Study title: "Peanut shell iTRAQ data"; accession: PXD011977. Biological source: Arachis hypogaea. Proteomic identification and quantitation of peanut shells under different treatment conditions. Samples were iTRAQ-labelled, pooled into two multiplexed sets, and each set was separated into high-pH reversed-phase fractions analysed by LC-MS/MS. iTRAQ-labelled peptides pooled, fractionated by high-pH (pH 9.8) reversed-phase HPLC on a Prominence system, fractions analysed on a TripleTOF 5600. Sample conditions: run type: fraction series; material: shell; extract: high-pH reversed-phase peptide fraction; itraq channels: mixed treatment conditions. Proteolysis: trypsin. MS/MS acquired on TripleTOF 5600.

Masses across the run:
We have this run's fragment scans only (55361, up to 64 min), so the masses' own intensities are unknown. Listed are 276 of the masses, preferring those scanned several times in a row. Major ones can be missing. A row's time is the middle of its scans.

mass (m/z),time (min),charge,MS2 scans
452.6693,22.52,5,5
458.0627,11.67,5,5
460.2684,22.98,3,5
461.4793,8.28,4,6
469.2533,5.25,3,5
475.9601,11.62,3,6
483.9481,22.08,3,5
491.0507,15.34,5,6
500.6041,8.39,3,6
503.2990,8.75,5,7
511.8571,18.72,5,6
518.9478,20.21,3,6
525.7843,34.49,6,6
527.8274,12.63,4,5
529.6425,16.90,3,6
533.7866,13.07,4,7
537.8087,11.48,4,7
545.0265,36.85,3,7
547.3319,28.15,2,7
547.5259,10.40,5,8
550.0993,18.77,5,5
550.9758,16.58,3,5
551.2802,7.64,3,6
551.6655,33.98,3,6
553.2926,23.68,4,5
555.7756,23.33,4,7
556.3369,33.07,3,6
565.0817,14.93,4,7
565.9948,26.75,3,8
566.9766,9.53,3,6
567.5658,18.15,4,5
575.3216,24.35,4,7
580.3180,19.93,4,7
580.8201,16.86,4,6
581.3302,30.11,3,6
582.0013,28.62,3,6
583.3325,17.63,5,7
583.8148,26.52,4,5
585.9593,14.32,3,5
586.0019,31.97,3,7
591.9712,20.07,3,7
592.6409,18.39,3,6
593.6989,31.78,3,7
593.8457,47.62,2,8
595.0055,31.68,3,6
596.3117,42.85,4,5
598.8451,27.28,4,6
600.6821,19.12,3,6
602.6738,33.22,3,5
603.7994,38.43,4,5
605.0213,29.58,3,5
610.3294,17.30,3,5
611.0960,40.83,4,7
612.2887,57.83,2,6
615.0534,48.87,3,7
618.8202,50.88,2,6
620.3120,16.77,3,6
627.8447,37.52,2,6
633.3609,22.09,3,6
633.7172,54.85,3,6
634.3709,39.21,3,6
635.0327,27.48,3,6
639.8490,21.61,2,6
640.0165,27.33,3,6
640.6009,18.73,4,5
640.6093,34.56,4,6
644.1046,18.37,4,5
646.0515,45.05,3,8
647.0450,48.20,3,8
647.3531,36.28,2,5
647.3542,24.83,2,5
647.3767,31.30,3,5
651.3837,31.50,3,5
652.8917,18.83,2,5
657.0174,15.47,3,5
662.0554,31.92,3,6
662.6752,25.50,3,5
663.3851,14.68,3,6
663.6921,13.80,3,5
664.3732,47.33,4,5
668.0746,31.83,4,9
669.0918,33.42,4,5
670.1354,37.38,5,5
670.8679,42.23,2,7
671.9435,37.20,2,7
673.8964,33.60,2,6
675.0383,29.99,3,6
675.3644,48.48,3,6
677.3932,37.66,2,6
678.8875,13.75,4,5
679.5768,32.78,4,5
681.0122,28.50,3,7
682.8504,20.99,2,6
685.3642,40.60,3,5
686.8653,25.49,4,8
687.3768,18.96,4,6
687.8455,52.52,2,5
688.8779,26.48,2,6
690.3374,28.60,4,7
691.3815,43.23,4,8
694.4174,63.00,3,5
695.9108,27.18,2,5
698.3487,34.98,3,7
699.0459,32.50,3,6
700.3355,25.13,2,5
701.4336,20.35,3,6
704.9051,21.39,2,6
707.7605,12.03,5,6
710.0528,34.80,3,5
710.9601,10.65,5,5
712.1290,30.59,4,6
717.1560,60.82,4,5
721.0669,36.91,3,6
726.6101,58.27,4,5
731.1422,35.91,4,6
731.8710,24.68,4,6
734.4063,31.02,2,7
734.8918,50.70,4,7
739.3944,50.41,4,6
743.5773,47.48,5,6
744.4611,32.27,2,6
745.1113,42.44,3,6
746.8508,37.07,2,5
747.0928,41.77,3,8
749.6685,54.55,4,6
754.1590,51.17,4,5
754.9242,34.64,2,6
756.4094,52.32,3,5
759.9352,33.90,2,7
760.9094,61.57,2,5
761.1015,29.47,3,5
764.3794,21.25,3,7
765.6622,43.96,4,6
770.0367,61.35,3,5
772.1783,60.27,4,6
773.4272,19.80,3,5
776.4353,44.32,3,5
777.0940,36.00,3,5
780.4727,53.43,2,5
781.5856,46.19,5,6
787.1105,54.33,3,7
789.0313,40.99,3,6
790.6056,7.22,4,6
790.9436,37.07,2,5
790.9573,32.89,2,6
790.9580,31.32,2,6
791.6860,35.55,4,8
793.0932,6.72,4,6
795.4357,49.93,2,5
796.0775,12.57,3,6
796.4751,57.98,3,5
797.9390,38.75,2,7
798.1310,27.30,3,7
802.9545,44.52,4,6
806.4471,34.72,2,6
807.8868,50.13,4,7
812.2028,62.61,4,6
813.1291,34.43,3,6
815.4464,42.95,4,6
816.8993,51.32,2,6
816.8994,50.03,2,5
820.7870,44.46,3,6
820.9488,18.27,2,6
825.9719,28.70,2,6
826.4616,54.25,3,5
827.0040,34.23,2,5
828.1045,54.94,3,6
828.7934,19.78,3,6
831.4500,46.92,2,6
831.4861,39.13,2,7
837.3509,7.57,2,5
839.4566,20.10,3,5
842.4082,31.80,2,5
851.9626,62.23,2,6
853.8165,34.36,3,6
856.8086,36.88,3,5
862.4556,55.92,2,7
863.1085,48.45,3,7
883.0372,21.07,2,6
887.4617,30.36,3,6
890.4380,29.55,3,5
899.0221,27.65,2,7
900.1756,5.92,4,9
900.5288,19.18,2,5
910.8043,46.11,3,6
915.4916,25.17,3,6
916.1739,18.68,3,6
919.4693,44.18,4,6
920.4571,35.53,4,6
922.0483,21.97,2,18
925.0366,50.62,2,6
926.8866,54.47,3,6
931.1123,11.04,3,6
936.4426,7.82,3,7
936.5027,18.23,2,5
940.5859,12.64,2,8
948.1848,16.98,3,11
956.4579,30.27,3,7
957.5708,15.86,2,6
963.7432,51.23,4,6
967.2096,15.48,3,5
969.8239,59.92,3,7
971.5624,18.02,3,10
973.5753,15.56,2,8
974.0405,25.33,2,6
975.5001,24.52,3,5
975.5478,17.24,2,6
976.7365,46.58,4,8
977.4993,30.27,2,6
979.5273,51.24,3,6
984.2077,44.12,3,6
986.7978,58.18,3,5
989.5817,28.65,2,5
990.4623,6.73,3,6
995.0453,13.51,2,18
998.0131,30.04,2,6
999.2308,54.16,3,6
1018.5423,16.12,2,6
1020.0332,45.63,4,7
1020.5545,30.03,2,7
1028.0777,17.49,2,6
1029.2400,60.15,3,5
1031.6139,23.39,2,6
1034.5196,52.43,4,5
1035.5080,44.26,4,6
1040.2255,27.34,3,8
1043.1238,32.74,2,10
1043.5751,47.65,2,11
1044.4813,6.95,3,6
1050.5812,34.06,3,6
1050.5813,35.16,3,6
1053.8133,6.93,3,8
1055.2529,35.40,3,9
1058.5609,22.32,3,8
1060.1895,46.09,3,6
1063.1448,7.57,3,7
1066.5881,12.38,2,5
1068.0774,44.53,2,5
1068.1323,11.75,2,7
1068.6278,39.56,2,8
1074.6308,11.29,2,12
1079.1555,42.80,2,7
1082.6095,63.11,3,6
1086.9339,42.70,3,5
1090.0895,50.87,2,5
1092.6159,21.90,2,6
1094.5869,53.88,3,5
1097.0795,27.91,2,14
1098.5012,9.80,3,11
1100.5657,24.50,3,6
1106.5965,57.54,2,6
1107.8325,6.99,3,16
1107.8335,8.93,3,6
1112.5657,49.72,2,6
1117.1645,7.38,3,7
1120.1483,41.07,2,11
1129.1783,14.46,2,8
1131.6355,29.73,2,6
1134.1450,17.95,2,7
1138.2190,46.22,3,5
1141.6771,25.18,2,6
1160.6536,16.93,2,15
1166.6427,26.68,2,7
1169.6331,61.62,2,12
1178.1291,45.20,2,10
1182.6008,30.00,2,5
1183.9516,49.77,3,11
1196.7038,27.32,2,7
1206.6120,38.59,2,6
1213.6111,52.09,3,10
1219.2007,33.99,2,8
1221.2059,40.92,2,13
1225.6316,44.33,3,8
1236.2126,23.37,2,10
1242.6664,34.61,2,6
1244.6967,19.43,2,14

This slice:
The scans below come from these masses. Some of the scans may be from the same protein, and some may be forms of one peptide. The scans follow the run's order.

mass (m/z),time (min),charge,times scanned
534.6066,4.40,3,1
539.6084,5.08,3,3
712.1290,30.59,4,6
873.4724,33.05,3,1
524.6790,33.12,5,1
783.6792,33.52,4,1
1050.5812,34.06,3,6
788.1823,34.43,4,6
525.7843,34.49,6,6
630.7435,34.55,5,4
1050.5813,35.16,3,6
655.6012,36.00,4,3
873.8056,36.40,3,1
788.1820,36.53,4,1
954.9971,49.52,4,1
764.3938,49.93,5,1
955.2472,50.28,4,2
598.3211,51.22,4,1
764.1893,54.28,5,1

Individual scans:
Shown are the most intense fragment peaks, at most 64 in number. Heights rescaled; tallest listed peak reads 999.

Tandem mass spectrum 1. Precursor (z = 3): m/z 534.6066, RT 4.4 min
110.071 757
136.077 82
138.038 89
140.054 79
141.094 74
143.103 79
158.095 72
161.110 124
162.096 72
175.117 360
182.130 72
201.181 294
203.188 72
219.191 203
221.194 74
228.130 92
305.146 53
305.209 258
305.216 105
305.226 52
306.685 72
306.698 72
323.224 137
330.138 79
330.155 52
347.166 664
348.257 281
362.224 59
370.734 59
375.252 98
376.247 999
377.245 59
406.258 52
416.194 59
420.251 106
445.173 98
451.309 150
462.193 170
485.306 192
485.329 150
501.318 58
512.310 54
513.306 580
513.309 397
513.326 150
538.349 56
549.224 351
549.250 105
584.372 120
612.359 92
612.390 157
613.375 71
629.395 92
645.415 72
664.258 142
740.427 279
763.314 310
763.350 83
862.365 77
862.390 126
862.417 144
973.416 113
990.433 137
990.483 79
Peak labels: immonium H 110.071 | y1-NH3 158.095 | y1 175.117 | tag ion 305.209 | b3++ 306.698 | y3-NH3 330.138 | y3 347.166 | a1 348.257 | b1 376.247 | b5++ 420.251 | y4-NH3 445.173 | y4 462.193 | a2 485.306 | b2 513.309 | y5 549.224 | a3 584.372 | y6 664.258 | b4 740.427 | y7 763.314 | y8 862.390 | y9-NH3 973.416 | y9 990.433
First choice: (itraq8)-AHVQVVDSN(deam)GN(deam)R
Confidence: firm

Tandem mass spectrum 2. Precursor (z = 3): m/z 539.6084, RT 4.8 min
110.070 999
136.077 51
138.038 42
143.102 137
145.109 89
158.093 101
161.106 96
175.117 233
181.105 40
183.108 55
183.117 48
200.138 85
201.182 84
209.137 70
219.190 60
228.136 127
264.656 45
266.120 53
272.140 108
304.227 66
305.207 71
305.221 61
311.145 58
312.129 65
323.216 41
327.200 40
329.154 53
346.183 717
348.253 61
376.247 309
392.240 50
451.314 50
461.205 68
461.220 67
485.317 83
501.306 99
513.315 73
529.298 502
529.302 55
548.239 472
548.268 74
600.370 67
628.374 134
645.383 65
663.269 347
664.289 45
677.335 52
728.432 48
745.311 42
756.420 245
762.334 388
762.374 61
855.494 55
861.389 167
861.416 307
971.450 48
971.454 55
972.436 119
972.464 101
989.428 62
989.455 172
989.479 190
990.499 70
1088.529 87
Peak labels: immonium H 110.070 | y1-NH3 158.093 | y1 175.117 | y2-H2O 272.140 | VQV internal 327.200 | y3-H2O 329.154 | a1 348.253 | b1 376.247 | y4 461.205 | a2 501.306 | b2 529.302 | y5 548.239 | a3 600.370 | b3 628.374 | y6 663.269 | a4 728.432 | y7-NH3 745.311 | b4 756.420 | y7 762.334 | b5 855.494 | y8 861.416 | y9-H2O 971.454 | y9-NH3 972.436 | y9 989.455 | y10 1088.529
First choice: (itraq8)-AH(ox)VQVVDSNGDR
Confidence: fair

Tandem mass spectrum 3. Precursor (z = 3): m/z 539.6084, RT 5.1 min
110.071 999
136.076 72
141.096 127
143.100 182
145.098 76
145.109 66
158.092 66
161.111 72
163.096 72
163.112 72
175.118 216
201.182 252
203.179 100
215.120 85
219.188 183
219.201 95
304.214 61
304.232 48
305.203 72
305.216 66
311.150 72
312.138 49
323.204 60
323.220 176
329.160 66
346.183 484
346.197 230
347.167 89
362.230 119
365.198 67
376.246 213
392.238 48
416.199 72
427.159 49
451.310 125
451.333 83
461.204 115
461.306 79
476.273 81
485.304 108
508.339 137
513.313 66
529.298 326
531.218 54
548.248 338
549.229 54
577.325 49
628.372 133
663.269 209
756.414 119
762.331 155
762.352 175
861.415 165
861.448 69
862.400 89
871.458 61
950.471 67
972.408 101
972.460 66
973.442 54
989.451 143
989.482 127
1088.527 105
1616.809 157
Peak labels: immonium H 110.071 | y1-NH3 158.092 | y1 175.118 | y3-H2O 329.160 | y3 347.167 | b1 376.246 | y4 461.204 | b2 529.298 | y5-NH3 531.218 | y5 548.248 | b3 628.372 | y6 663.269 | b4 756.414 | y7 762.331 | y8 861.415 | y9 989.451 | y10 1088.527
First choice: (itraq8)-AH(ox)VQVVDSNGDR
Confidence: fair

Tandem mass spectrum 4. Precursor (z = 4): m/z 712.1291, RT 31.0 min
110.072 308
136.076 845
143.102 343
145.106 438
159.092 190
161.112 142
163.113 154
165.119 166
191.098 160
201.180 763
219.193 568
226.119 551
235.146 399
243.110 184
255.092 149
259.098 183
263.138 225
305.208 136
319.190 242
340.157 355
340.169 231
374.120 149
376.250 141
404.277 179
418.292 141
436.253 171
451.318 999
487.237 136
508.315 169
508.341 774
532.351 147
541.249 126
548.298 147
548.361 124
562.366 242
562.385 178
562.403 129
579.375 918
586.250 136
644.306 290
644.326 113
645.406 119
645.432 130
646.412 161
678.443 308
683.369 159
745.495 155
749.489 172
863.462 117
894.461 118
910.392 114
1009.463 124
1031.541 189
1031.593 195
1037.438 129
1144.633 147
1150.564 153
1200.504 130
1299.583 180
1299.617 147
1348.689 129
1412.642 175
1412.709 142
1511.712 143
Peak labels: immonium H 110.072 | immonium Y 136.076 | a2 235.146 | b2 263.138 | DEE internal 374.120 | y1 451.318 | y2 508.341 | y3 579.375 | y4 678.443 | y5 749.489 | b10 1200.504 | b11 1299.583 | b12 1412.642 | b13 1511.712
First choice: VYDEELQEGHVLVVPQNFAVAGK(itraq8)
Confidence: good

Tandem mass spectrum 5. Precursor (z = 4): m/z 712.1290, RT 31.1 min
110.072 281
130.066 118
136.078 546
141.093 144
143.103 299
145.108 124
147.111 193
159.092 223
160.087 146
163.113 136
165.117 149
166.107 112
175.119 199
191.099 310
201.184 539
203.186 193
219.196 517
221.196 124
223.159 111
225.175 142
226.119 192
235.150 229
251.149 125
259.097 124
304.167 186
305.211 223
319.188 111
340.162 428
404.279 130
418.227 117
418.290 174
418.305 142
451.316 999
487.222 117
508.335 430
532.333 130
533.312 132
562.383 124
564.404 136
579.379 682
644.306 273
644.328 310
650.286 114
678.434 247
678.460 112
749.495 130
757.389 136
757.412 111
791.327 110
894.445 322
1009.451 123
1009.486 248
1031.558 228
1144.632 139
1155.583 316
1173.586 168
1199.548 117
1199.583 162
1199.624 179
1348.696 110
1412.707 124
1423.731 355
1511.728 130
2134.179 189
Same precursor as scan 4 and at about the same time. Shared peaks include that scan's b13, y1, y2, y3, y4 and y5.
Peak labels: immonium H 110.072 | immonium Y 136.078 | tag ion 305.211 | PQN internal 340.162 | y1 451.316 | y2 508.335 | y3 579.379 | b11++ 650.286 | y4 678.434 | y5 749.495 | b13 1511.728
First choice: VYDEELQEGHVLVVPQNFAVAGK(itraq8)
Confidence: good

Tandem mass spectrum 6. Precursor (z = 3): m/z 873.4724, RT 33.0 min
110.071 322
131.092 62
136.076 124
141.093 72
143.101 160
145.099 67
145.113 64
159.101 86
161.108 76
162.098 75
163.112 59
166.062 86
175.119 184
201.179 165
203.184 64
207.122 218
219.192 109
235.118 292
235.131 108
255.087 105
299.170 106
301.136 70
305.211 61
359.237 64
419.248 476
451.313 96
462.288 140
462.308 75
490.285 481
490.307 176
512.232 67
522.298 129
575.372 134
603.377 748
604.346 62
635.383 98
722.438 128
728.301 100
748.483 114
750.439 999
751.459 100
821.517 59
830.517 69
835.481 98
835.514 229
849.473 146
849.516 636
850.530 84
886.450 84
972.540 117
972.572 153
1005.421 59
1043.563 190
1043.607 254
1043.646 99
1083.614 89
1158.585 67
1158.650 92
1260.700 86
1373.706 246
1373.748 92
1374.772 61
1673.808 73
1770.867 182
Peak labels: immonium H 110.071 | immonium Y 136.076 | y1 175.119 | PH-CO internal 207.122 | PH internal 235.118 | tag ion 305.211 | y3 359.237 | b1 419.248 | b2 490.285 | y4 522.298 | a3 575.372 | b3 603.377 | y5 635.383 | y6 748.483 | b4 750.439 | a5 821.517 | y7 835.514 | b5 849.516 | y8 972.572 | y9 1043.607 | b7 1083.614
First choice: (itraq8)-NALFVPHYNTNAHSIIYALR
Confidence: firm

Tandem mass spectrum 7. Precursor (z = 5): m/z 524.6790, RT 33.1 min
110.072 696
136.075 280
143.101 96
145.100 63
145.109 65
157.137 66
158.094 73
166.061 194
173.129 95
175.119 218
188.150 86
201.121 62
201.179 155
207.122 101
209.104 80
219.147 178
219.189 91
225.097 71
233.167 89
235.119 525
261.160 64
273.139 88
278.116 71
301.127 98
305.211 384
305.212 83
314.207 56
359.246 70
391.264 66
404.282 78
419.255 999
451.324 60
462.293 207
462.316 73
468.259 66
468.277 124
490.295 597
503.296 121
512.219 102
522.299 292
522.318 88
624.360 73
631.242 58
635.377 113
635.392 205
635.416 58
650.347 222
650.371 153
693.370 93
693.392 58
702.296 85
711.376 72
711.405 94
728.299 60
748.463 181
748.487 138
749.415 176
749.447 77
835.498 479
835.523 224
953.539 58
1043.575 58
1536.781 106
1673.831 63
Compared with scan 6, the neutral mass is about 0.96 Da heavier. Recurring here: scan 6's b1, b2, y1, y3, y4, y5 and y7.
Peak labels: immonium H 110.072 | immonium Y 136.075 | y1-NH3 158.094 | y1 175.119 | PH-CO internal 207.122 | AH internal 209.104 | HS internal 225.097 | LF-CO internal 233.167 | PH internal 235.119 | LF internal 261.160 | YN internal 278.116 | HY internal 301.127 | tag ion 305.212 | SII internal 314.207 | y3 359.246 | a1 391.264 | b1 419.255 | a2 462.293 | b2 490.295 | y4 522.299 | y5 635.392 | PHYNTN(deam) internal 728.299 | y6 748.463 | y7 835.498 | y13 1536.781 | y14 1673.831
First choice: (itraq8)-NALFVPHYNTN(deam)AHSIIYALR
Confidence: tentative
Alternatives: (itraq8)-NALFVPHYN(deam)TNAHSIIYALR - speculative

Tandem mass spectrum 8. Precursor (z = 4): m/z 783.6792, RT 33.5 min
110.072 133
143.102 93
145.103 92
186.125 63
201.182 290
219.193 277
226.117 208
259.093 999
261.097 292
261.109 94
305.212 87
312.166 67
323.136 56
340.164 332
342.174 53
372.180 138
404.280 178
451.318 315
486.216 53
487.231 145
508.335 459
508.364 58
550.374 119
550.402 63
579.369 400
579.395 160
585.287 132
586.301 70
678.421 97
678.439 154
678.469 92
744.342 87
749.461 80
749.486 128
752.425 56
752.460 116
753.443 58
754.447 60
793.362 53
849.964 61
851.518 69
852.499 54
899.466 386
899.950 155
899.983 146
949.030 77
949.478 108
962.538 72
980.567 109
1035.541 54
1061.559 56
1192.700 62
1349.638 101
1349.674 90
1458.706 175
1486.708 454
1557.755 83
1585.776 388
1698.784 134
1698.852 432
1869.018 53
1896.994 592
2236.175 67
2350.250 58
Relative to scan 4, this peptide measures about 286.20 Da heavier. Recurring here: scan 4's y1, y2, y3, y4 and y5. Moved by the same mass: that scan's b10 to 1486.708, b11 to 1585.776, b12 to 1698.852.
Peak labels: immonium H 110.072 | PQ internal 226.117 | EE internal 259.093 | tag ion 305.212 | b1 404.280 | y1 451.318 | PQNF internal 487.231 | y2 508.335 | y3 579.369 | y4 678.439 | y5 749.486 | b13++ 899.466 | b6 1035.541 | b16++ 1061.559 | b9 1349.638 | a10 1458.706 | b10 1486.708 | b11 1585.776 | b12 1698.852 | b14 1896.994 | b17 2236.175
First choice: (itraq8)-VYD(-h2o)EELQEGHVLVVPQNFAVAGK(itraq8)
Confidence: fair
Alternatives: (itraq8)-VYDE(-h2o)ELQEGHVLVVPQNFAVAGK(itraq8) - speculative; (itraq8)-VYDEE(-h2o)LQEGHVLVVPQNFAVAGK(itraq8) - speculative

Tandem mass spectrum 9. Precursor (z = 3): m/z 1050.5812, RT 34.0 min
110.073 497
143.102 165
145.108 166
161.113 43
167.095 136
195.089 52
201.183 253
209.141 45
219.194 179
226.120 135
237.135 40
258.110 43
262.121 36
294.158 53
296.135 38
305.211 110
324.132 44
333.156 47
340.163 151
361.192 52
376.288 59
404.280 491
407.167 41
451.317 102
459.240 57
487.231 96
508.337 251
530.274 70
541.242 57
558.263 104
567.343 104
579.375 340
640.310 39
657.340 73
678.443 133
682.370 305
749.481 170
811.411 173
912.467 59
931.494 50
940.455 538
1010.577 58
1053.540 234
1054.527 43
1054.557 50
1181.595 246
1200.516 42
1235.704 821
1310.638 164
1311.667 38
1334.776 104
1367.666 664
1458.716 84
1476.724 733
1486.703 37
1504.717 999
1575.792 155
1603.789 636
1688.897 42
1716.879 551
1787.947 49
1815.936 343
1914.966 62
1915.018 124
Relative to scan 4, this peptide measures about 304.23 Da heavier. Recurring here: scan 4's y1, y2, y3, y4 and y5. Moved by the same mass: that scan's b10 to 1504.717, b11 to 1603.789, b12 to 1716.879, b13 to 1815.936.
Peak labels: immonium H 110.073 | GH internal 195.089 | HV-CO internal 209.141 | PQ internal 226.120 | HV internal 237.135 | QE internal 258.110 | GHV internal 294.158 | tag ion 305.211 | EGH internal 324.132 | NFA internal 333.156 | PQN internal 340.163 | a1 376.288 | b1 404.280 | y1 451.317 | PQNF internal 487.231 | y2 508.337 | PQNFA internal 558.263 | b2 567.343 | y3 579.375 | y4 678.443 | b3 682.370 | y5 749.481 | b4 811.411 | b5 940.455 | b6 1053.540 | b7 1181.595 | y9 1235.704 | b8 1310.638 | y10 1334.776 | b9 1367.666 | a10 1476.724 | b10-H2O 1486.703 | b10 1504.717 | a11 1575.792 | b11 1603.789 | b12 1716.879 | a13 1787.947 | b13 1815.936 | b14 1915.018
First choice: (itraq8)-VYDEELQEGHVLVVPQNFAVAGK(itraq8)
Confidence: firm

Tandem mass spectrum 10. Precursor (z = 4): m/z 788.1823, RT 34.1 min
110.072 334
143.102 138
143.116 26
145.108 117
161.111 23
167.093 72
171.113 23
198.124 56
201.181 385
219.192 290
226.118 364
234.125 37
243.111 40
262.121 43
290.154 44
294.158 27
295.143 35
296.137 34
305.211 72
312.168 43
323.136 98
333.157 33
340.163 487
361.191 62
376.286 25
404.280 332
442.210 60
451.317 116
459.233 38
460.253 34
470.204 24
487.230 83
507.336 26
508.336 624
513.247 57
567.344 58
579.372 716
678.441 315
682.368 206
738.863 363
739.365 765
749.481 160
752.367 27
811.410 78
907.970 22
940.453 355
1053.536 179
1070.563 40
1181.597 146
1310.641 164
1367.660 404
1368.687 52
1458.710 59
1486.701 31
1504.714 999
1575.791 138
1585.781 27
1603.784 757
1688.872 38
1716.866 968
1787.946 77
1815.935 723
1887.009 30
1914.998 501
The same neutral mass as scan 9, in a different charge state and at about the same time. The peaks in common include scan 9's b12, b13, b14, y1, y2, y3, y4 and y5.
Peak labels: immonium H 110.072 | AV-CO internal 143.116 | AV internal 171.113 | PQ-CO internal 198.124 | PQ internal 226.118 | tag ion 305.211 | NFA internal 333.157 | PQN internal 340.163 | a1 376.286 | b1 404.280 | y1 451.317 | PQNF internal 487.230 | y2 508.336 | b2 567.344 | y3 579.372 | y4 678.441 | b3 682.368 | y5 749.481 | b4 811.410 | b5 940.453 | b6 1053.536 | b16++ 1070.563 | b7 1181.597 | b8 1310.641 | b9 1367.660 | b10-H2O 1486.701 | b10 1504.714 | a11 1575.791 | b11-H2O 1585.781 | b11 1603.784 | a12 1688.872 | b12 1716.866 | a13 1787.946 | b13 1815.935 | a14 1887.009 | b14 1914.998
First choice: (itraq8)-VYDEELQEGHVLVVPQNFAVAGK(itraq8)
Confidence: firm

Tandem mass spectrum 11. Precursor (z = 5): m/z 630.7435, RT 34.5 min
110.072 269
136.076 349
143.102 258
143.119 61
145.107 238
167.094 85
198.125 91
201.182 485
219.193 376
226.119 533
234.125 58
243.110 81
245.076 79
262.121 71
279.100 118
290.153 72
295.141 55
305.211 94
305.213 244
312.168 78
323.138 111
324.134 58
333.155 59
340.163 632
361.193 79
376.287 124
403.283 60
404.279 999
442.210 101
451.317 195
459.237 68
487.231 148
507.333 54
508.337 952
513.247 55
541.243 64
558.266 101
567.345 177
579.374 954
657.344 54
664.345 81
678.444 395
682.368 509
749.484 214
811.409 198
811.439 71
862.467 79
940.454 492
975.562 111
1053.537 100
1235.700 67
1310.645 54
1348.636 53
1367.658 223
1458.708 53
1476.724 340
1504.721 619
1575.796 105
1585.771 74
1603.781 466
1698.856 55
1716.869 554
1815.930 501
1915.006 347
Same neutral mass as scan 10, in a different charge state and at about the same time. The peaks in common include that scan's b12, b13, b14, y1, y2, y3, y4 and y5.
Peak labels: immonium H 110.072 | immonium Y 136.076 | PQ-CO internal 198.125 | PQ internal 226.119 | QN internal 243.110 | DE internal 245.076 | tag ion 305.213 | NFA internal 333.155 | PQN internal 340.163 | a1 376.287 | b1 404.279 | y1 451.317 | PQNF internal 487.231 | y2 508.337 | PQNFA internal 558.266 | b2 567.345 | y3 579.374 | y4 678.444 | b3 682.368 | y5 749.484 | b4 811.409 | b5 940.454 | b6 1053.537 | y9 1235.700 | b8 1310.645 | b9 1367.658 | a10 1476.724 | b10 1504.721 | a11 1575.796 | b11-H2O 1585.771 | b11 1603.781 | b12-H2O 1698.856 | b12 1716.869 | b13 1815.930 | b14 1915.006
First choice: (itraq8)-VYDEELQEGHVLVVPQNFAVAGK(itraq8)
Confidence: firm

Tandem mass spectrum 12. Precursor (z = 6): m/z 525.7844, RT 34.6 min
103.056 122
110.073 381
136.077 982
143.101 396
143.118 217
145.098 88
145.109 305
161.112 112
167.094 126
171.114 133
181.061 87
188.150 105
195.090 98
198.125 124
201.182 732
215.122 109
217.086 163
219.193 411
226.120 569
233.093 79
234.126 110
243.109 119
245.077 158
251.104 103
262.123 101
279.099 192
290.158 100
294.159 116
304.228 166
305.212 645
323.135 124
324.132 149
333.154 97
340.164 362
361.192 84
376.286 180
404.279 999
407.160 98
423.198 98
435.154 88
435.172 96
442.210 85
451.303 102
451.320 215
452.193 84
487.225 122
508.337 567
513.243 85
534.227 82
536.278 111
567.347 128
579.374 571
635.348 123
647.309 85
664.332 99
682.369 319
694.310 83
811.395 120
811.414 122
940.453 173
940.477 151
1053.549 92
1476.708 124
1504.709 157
The same neutral mass as scan 11, in a different charge state and at about the same time. The peaks in common include scan 11's b3, b4, b5, b6, b10, y1, y2 and y3.
Peak labels: immonium H 110.073 | immonium Y 136.077 | tag ion 305.212 | EGH internal 324.132 | NFA internal 333.154 | a1 376.286 | b1 404.279 | EGHV internal 423.198 | y1 451.320 | PQNF internal 487.225 | y2 508.337 | b2 567.347 | y3 579.374 | b3 682.369 | b4 811.414 | b5 940.453 | b6 1053.549 | b10 1504.709
First choice: (itraq8)-VYDEELQEGHVLVVPQNFAVAGK(itraq8)
Confidence: good

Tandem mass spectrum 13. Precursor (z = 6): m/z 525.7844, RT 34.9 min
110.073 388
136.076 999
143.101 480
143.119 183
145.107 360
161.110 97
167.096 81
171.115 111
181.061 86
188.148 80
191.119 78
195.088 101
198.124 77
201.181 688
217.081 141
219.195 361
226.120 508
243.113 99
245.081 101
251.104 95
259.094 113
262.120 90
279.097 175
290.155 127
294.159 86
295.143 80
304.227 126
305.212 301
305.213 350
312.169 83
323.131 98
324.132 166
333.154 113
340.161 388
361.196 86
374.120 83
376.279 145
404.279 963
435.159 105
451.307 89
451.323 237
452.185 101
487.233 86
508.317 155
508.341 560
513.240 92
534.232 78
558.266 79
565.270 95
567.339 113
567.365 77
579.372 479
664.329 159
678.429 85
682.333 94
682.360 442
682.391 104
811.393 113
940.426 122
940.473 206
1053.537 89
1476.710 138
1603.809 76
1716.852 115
Same precursor as scan 12 and at about the same time. Shared peaks include scan 12's b1, b2, b3, b5, b6, y1, y2 and y3.
Peak labels: immonium H 110.073 | immonium Y 136.076 | tag ion 305.212 | NFA internal 333.154 | PQN internal 340.161 | DEE internal 374.120 | a1 376.279 | b1 404.279 | y1 451.323 | QEGH internal 452.185 | y2 508.341 | PQNFA internal 558.266 | b2 567.339 | y3 579.372 | b3 682.360 | b5 940.473 | b6 1053.537 | b11 1603.809 | b12 1716.852
First choice: (itraq8)-VYDEELQEGHVLVVPQNFAVAGK(itraq8)
Confidence: good

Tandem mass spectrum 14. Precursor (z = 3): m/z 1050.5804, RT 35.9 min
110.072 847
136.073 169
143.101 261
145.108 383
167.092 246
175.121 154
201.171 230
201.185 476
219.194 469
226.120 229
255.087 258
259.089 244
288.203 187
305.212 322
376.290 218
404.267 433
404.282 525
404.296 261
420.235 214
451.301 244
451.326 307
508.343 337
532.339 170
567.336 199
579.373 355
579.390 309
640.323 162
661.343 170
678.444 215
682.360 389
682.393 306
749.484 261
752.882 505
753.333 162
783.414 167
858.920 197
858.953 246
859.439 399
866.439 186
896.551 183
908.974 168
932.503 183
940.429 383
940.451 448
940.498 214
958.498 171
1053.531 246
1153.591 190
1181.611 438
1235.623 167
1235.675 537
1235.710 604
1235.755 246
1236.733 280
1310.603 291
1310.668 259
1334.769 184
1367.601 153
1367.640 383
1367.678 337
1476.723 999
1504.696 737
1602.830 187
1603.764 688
The same precursor as scan 9, but 2 min later. Shared peaks include that scan's b11, y1, y2, y3, y4, y5, y9 and y10.
Peak labels: immonium H 110.072 | immonium Y 136.073 | PQ internal 226.120 | tag ion 305.212 | a1 376.290 | b1 404.282 | y1 451.326 | y2 508.343 | b2 567.336 | y3 579.373 | y4 678.444 | b3 682.360 | y5 749.484 | b12++ 858.953 | y6 896.551 | b5 940.451 | b6 1053.531 | b7 1181.611 | y9 1235.710 | b8 1310.668 | y10 1334.769 | b9 1367.678 | a10 1476.723 | b10 1504.696 | b11 1603.764
First choice: (itraq8)-VYDEELQEGHVLVVPQNFAVAGK(itraq8)
Confidence: firm

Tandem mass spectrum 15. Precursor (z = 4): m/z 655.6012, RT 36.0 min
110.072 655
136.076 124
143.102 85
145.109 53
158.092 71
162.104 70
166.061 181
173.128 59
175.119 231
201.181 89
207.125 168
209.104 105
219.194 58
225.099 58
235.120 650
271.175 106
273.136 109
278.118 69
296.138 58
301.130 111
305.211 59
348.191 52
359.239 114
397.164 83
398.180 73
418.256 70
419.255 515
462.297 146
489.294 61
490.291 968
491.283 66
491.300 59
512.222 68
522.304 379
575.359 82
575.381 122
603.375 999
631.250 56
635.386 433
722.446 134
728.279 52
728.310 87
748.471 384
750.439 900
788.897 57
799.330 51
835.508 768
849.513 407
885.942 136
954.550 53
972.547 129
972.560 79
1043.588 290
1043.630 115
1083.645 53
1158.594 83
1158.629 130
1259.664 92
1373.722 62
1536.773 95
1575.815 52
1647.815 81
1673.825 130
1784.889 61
Relative to scan 6, the neutral mass is about 0.98 Da heavier. Shared peaks include scan 6's y1, y3, y4, y5, y6, y7, y8 and y9.
Peak labels: immonium H 110.072 | immonium Y 136.076 | y1-NH3 158.092 | y1 175.119 | PH-CO internal 207.125 | AH internal 209.104 | HS internal 225.099 | PH internal 235.120 | y2-NH3 271.175 | HY-CO internal 273.136 | HY internal 301.130 | tag ion 305.211 | IYA internal 348.191 | y3 359.239 | PHY internal 398.180 | y7++ 418.256 | b1 419.255 | a2 462.297 | b2 490.291 | PHYN internal 512.222 | y4 522.304 | a3 575.381 | b3 603.375 | y5 635.386 | a4 722.446 | y6 748.471 | b4 750.439 | b11++ 788.897 | y7 835.508 | b5 849.513 | y15++ 885.942 | y8-H2O 954.550 | y8 972.560 | y9 1043.588 | b7 1083.645 | y10 1158.629 | y11 1259.664 | y12 1373.722 | y13 1536.773 | b12 1647.815 | y14 1673.825 | b13 1784.889
First choice: (itraq8)-NALFVPHYNTN(deam)AHSIIYALR
Confidence: firm

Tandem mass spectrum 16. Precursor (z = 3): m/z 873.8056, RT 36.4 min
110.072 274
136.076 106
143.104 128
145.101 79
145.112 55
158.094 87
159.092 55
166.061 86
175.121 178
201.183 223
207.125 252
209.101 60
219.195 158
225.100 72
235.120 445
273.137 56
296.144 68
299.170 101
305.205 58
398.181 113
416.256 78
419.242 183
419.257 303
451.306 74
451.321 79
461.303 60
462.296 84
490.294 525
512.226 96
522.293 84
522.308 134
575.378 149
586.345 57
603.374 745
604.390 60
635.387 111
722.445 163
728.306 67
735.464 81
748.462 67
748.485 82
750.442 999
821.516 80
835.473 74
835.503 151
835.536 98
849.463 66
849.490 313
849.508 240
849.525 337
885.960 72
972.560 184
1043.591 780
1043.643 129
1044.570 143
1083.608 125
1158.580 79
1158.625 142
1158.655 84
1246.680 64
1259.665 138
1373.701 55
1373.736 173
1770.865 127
Same neutral mass as scan 15, in a different charge state and at about the same time. The peaks in common include scan 15's y6, y7, y8, y9, y10, y11, y12 and y15++.
Peak labels: immonium H 110.072 | immonium Y 136.076 | y1-NH3 158.094 | y1 175.121 | PH-CO internal 207.125 | AH internal 209.101 | PH internal 235.120 | PHY internal 398.181 | b1 419.257 | a2 462.296 | b2 490.294 | PHYN internal 512.226 | y4 522.308 | a3 575.378 | b3-NH3 586.345 | b3 603.374 | y5 635.387 | a4 722.445 | y6 748.462 | b4 750.442 | a5 821.516 | y7 835.503 | b5 849.508 | y15++ 885.960 | y8 972.560 | y9 1043.591 | b7 1083.608 | y10 1158.625 | b8 1246.680 | y11 1259.665 | y12 1373.701 | y15 1770.865
First choice: (itraq8)-NALFVPHYNTN(deam)AHSIIYALR
Confidence: firm

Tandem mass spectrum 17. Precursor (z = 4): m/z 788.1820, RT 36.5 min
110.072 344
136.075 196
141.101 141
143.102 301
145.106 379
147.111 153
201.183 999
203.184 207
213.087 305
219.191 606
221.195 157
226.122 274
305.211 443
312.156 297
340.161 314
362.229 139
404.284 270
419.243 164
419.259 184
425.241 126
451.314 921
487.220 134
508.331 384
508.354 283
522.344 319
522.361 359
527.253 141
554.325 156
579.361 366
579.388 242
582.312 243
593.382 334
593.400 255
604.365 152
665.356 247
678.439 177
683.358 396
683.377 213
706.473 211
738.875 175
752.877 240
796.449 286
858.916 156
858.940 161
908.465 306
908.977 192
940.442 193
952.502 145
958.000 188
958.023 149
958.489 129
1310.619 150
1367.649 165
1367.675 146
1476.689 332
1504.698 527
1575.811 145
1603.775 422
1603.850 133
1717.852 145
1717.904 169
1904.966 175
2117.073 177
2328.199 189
Same precursor as scan 10, but 2 min later. The peaks in common include scan 10's b5, b8, b9, b10, b11, y1, y2 and y4.
Peak labels: immonium H 110.072 | immonium Y 136.075 | tag ion 305.211 | b1 404.284 | y1 451.314 | y2 508.331 | y3 579.388 | y4 678.439 | b10++ 752.877 | b12++ 858.940 | b13++ 908.465 | b5 940.442 | b14++ 958.000 | b8 1310.619 | b9 1367.675 | b10 1504.698 | b11 1603.775
First choice: (itraq8)-VYDEELQEGHVLVVPQNFAVAGK(itraq8)
Confidence: firm
Probably co-isolated: (itraq8)-GGYTISDNSTGNK(itraq8)PDVILIGTGSELEIAAK(itraq8) [z=5] - b3 582.312 | b4 683.358 | y4 706.473 | b17 2328.199

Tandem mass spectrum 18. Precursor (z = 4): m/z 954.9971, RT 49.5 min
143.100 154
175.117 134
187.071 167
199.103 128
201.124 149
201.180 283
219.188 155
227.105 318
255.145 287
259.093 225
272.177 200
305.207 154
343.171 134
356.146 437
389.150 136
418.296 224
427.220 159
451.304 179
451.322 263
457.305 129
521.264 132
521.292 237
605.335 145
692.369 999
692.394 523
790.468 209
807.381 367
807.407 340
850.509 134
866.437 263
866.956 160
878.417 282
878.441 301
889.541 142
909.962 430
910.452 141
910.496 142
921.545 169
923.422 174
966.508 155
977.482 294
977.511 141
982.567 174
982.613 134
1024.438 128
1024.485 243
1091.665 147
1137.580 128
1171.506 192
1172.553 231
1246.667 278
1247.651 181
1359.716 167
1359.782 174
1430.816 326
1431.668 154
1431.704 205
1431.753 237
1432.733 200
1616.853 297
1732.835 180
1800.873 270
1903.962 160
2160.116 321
Peak labels: y1 175.117 | y2-NH3 255.145 | y2 272.177 | PEE internal 356.146 | b2 521.292 | y5 605.335 | y6 692.369 | y7 807.407 | y8 878.441 | y9 977.511 | b9 1246.667 | b11 1430.816 | y13 1431.704 | b13 1616.853 | b15-NH3 1800.873
First choice: (itraq8)-TDSRPSIANLAGENSIIDNLPEEVVAN(deam)SYGLPR
Confidence: fair
Alternatives: (itraq8)-TDSRPSIANLAGEN(deam)SIIDNLPEEVVANSYGLPR - speculative; (itraq8)-TDSRPSIAN(deam)LAGENSIIDNLPEEVVANSYGLPR - speculative

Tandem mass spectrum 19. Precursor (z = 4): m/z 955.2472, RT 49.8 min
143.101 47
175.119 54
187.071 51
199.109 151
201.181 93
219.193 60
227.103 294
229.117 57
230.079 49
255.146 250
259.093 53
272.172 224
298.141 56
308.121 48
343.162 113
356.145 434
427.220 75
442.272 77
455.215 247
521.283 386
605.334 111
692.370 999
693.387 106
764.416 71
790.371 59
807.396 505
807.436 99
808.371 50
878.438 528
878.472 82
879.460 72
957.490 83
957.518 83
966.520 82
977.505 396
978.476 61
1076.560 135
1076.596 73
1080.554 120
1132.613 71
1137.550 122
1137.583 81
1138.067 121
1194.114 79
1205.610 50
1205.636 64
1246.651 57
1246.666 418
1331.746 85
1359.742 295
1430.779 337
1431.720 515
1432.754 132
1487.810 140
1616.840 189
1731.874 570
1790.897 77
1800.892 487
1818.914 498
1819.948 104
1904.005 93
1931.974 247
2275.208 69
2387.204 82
Peak labels: y1 175.119 | GE internal 187.071 | PE internal 227.103 | ID internal 229.117 | y2-NH3 255.146 | EE internal 259.093 | y2 272.172 | SYG internal 308.121 | IDN internal 343.162 | PEE internal 356.145 | y4 442.272 | PEEV internal 455.215 | b2 521.283 | y5 605.334 | y6 692.370 | b4 764.416 | y7-NH3 790.371 | y7 807.396 | y8 878.438 | b16-H2O++ 957.490 | b16++ 966.520 | y9 977.505 | y10 1076.560 | b18++ 1080.554 | b8 1132.613 | b19++ 1137.583 | b20++ 1194.114 | y11 1205.610 | b9 1246.666 | a10 1331.746 | b10 1359.742 | b11 1430.779 | y13 1431.720 | b12 1487.810 | b13 1616.840 | b14 1731.874 | b15-H2O 1800.892 | b15 1818.914 | a16 1904.005 | b16 1931.974 | b20 2387.204
First choice: (itraq8)-TDSRPSIANLAGEN(deam)SIIDNLPEEVVAN(deam)SYGLPR
Confidence: firm

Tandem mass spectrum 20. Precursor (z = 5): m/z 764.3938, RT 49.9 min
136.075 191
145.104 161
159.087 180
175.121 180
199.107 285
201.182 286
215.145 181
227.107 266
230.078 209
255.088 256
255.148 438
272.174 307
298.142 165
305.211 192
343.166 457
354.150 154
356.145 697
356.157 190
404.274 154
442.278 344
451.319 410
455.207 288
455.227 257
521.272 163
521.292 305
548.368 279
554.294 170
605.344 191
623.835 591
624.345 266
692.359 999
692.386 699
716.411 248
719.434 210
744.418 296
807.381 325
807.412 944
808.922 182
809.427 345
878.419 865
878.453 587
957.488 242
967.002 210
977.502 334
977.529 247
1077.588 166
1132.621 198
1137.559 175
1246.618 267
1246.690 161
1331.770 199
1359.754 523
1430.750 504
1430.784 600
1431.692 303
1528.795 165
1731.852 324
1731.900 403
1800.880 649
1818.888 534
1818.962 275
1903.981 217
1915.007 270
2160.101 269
Peak labels: immonium Y 136.075 | y1 175.121 | DN internal 230.078 | y2-NH3 255.148 | y2 272.174 | tag ion 305.211 | PEE internal 356.145 | y4 442.278 | b2 521.292 | y5 605.344 | b9++ 623.835 | y6 692.386 | b12++ 744.418 | y7 807.412 | b13++ 808.922 | b13++ M+1 809.427 | y16-H2O++ 878.419 | y8 878.453 | b16-H2O++ 957.488 | y9 977.502 | b8 1132.621 | b19++ 1137.559 | b9 1246.690 | b10 1359.754 | b11 1430.784 | y13 1431.692 | b14 1731.900 | b15-H2O 1800.880 | b15 1818.888 | b16-NH3 1915.007 | b18 2160.101
First choice: (itraq8)-TDSRPSIANLAGEN(deam)SIIDNLPEEVVAN(deam)SYGLPR
Confidence: tentative
Alternatives: (itraq8)-TDSRPSIANLAGENSIIDNLPEEVVAN(deam)SYGLPR selected as M+1 - speculative; (itraq8)-TDSRPSIANLAGENSIIDN(deam)LPEEVVAN(deam)SYGLPR - speculative

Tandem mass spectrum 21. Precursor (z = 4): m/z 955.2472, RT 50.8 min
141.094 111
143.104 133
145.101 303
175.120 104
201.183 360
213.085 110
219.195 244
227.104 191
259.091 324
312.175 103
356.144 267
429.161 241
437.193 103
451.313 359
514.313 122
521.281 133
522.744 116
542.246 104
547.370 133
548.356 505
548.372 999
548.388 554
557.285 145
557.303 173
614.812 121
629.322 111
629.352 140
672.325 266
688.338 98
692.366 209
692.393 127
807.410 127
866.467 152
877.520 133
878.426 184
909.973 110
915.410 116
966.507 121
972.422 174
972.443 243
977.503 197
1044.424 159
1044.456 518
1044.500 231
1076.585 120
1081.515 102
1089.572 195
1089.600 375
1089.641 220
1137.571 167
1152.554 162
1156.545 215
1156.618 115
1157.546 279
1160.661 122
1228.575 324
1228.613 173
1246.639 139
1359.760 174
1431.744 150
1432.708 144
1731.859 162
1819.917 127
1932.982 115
The same precursor as scan 19. Shared peaks include scan 19's b14, b16++, b19++, y1, y6, y7, y8 and y9.
Peak labels: y1 175.120 | b2 521.281 | y6 692.366 | y7 807.410 | y8 878.426 | b15++ 909.973 | b16++ 966.507 | y9 977.503 | y10 1076.585 | b19++ 1137.571 | y21-NH3++ 1157.546 | b10 1359.760 | b14 1731.859
First choice: (itraq8)-TDSRPSIANLAGEN(deam)SIIDNLPEEVVAN(deam)SYGLPR
Confidence: fair
Alternatives: (itraq8)-TDSRPSIAN(deam)LAGENSIIDNLPEEVVAN(deam)SYGLPR - speculative

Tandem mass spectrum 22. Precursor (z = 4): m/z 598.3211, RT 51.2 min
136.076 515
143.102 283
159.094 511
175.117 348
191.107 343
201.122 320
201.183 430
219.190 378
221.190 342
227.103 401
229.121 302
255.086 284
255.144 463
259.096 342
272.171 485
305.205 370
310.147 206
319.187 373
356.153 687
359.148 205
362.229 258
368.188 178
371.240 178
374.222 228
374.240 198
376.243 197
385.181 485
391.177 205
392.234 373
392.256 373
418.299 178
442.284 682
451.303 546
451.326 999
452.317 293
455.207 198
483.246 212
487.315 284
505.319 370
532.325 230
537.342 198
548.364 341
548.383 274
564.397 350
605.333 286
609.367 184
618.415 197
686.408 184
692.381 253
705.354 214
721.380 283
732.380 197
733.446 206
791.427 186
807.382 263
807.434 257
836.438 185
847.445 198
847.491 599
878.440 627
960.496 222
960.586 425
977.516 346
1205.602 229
Compared with scan 19, this peptide measures about 1427.70 Da lighter. The peaks in common include that scan's y1, y2, y5 and y6.
Peak labels: immonium Y 136.076 | y1 175.117 | y2-NH3 255.144 | y2 272.171 | y4 442.284 | b2-H2O 487.315 | b2 505.319 | y5 605.333 | b3 618.415 | y6 692.381 | b4 733.446 | b5 847.491 | y16-NH3++ 878.440 | b6 960.586
First choice: (itraq8)-SIIDNLPEEVVANSYGLPR
Confidence: firm

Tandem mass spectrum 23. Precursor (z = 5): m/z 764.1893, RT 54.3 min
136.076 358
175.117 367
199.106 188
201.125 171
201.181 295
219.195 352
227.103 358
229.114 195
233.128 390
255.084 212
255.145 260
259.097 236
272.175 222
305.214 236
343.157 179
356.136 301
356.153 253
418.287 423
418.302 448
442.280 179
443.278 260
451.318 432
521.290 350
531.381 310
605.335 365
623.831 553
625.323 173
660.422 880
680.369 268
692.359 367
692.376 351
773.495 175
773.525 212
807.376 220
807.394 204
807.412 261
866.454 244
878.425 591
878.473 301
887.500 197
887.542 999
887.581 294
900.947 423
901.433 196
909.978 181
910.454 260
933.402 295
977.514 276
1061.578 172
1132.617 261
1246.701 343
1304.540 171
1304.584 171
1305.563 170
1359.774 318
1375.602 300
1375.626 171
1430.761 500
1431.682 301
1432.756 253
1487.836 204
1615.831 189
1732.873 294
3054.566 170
Against scan 19, the neutral mass is about 1.05 Da lighter. Recurring here: that scan's y1, y2, y4, y5, y6, y7, y8 and y9.
Peak labels: immonium Y 136.076 | y1 175.117 | y2-NH3 255.145 | y2 272.175 | IDN internal 343.157 | y4 442.280 | b2 521.290 | y5 605.335 | b9++ 623.831 | b10++ 680.369 | y6 692.376 | y7 807.394 | y8 878.425 | b15-NH3++ 900.947 | y9 977.514 | b7 1061.578 | b8 1132.617 | b10 1359.774 | b11 1430.761 | y13 1431.682 | b12 1487.836
First choice: (itraq8)-TDSRPSIANLAGENSIIDNLPEEVVAN(deam)SYGLPR
Confidence: tentative
Alternatives: (itraq8)-TDSRPSIANLAGEN(deam)SIIDNLPEEVVANSYGLPR - speculative

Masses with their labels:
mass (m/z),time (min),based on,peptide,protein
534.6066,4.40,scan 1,(itraq8)-AHVQVVDSN(deam)GN(deam)R,Cupin type-1 domain-containing protein (A0A445CPR7)
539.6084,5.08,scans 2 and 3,(itraq8)-AH(ox)VQVVDSNGDR (uncertain),"Cupin type-1 domain-containing protein (A0A445CPR7) (or a close relative), if the peptide is right"
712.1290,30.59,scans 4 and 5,VYDEELQEGHVLVVPQNFAVAGK(itraq8),Cupin type-1 domain-containing protein (A0A445CPR7)
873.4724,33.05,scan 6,(itraq8)-NALFVPHYNTNAHSIIYALR,Cupin type-1 domain-containing protein (A0A445CPR7)
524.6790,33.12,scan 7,(itraq8)-NALFVPHYNTN(deam)AHSIIYALR (site uncertain),Cupin type-1 domain-containing protein (A0A445CPR7)
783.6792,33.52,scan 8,(itraq8)-VYD(-h2o)EELQEGHVLVVPQNFAVAGK(itraq8) (site uncertain),Cupin type-1 domain-containing protein (A0A445CPR7)
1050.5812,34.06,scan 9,(itraq8)-VYDEELQEGHVLVVPQNFAVAGK(itraq8),Cupin type-1 domain-containing protein (A0A445CPR7)
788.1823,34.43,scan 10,(itraq8)-VYDEELQEGHVLVVPQNFAVAGK(itraq8),Cupin type-1 domain-containing protein (A0A445CPR7)
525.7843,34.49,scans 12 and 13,(itraq8)-VYDEELQEGHVLVVPQNFAVAGK(itraq8),Cupin type-1 domain-containing protein (A0A445CPR7)
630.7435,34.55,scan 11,(itraq8)-VYDEELQEGHVLVVPQNFAVAGK(itraq8),Cupin type-1 domain-containing protein (A0A445CPR7)
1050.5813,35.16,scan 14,(itraq8)-VYDEELQEGHVLVVPQNFAVAGK(itraq8),Cupin type-1 domain-containing protein (A0A445CPR7)
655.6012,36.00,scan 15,(itraq8)-NALFVPHYNTN(deam)AHSIIYALR,Cupin type-1 domain-containing protein (A0A445CPR7)
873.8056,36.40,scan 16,(itraq8)-NALFVPHYNTN(deam)AHSIIYALR,Cupin type-1 domain-containing protein (A0A445CPR7)
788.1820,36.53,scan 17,(itraq8)-VYDEELQEGHVLVVPQNFAVAGK(itraq8),Cupin type-1 domain-containing protein (A0A445CPR7)
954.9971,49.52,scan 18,(itraq8)-TDSRPSIANLAGENSIIDNLPEEVVAN(deam)SYGLPR (site uncertain),Cupin type-1 domain-containing protein (A0A445CPR7)
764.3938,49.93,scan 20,(itraq8)-TDSRPSIANLAGEN(deam)SIIDNLPEEVVAN(deam)SYGLPR (modification uncertain),Cupin type-1 domain-containing protein (A0A445CPR7)
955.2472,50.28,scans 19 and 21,(itraq8)-TDSRPSIANLAGEN(deam)SIIDNLPEEVVAN(deam)SYGLPR,Cupin type-1 domain-containing protein (A0A445CPR7)
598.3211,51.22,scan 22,(itraq8)-SIIDNLPEEVVANSYGLPR,Cupin type-1 domain-containing protein (A0A445CPR7)
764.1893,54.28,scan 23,(itraq8)-TDSRPSIANLAGENSIIDNLPEEVVAN(deam)SYGLPR (site uncertain),Cupin type-1 domain-containing protein (A0A445CPR7)

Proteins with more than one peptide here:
- Scans 1, 4, 5, 6, 7, 8, 9, 10, 11, 12, 13, 14, 15, 16, 17, 18, 19, 20, 22 and 23: 5 peptides of Cupin type-1 domain-containing protein (Ahy_A06g027766, A0A445CPR7). These scans cover residues 400-419, 422-456 and 469-501 of its 528 residues. Scans 2, 3 and 21 may belong here too.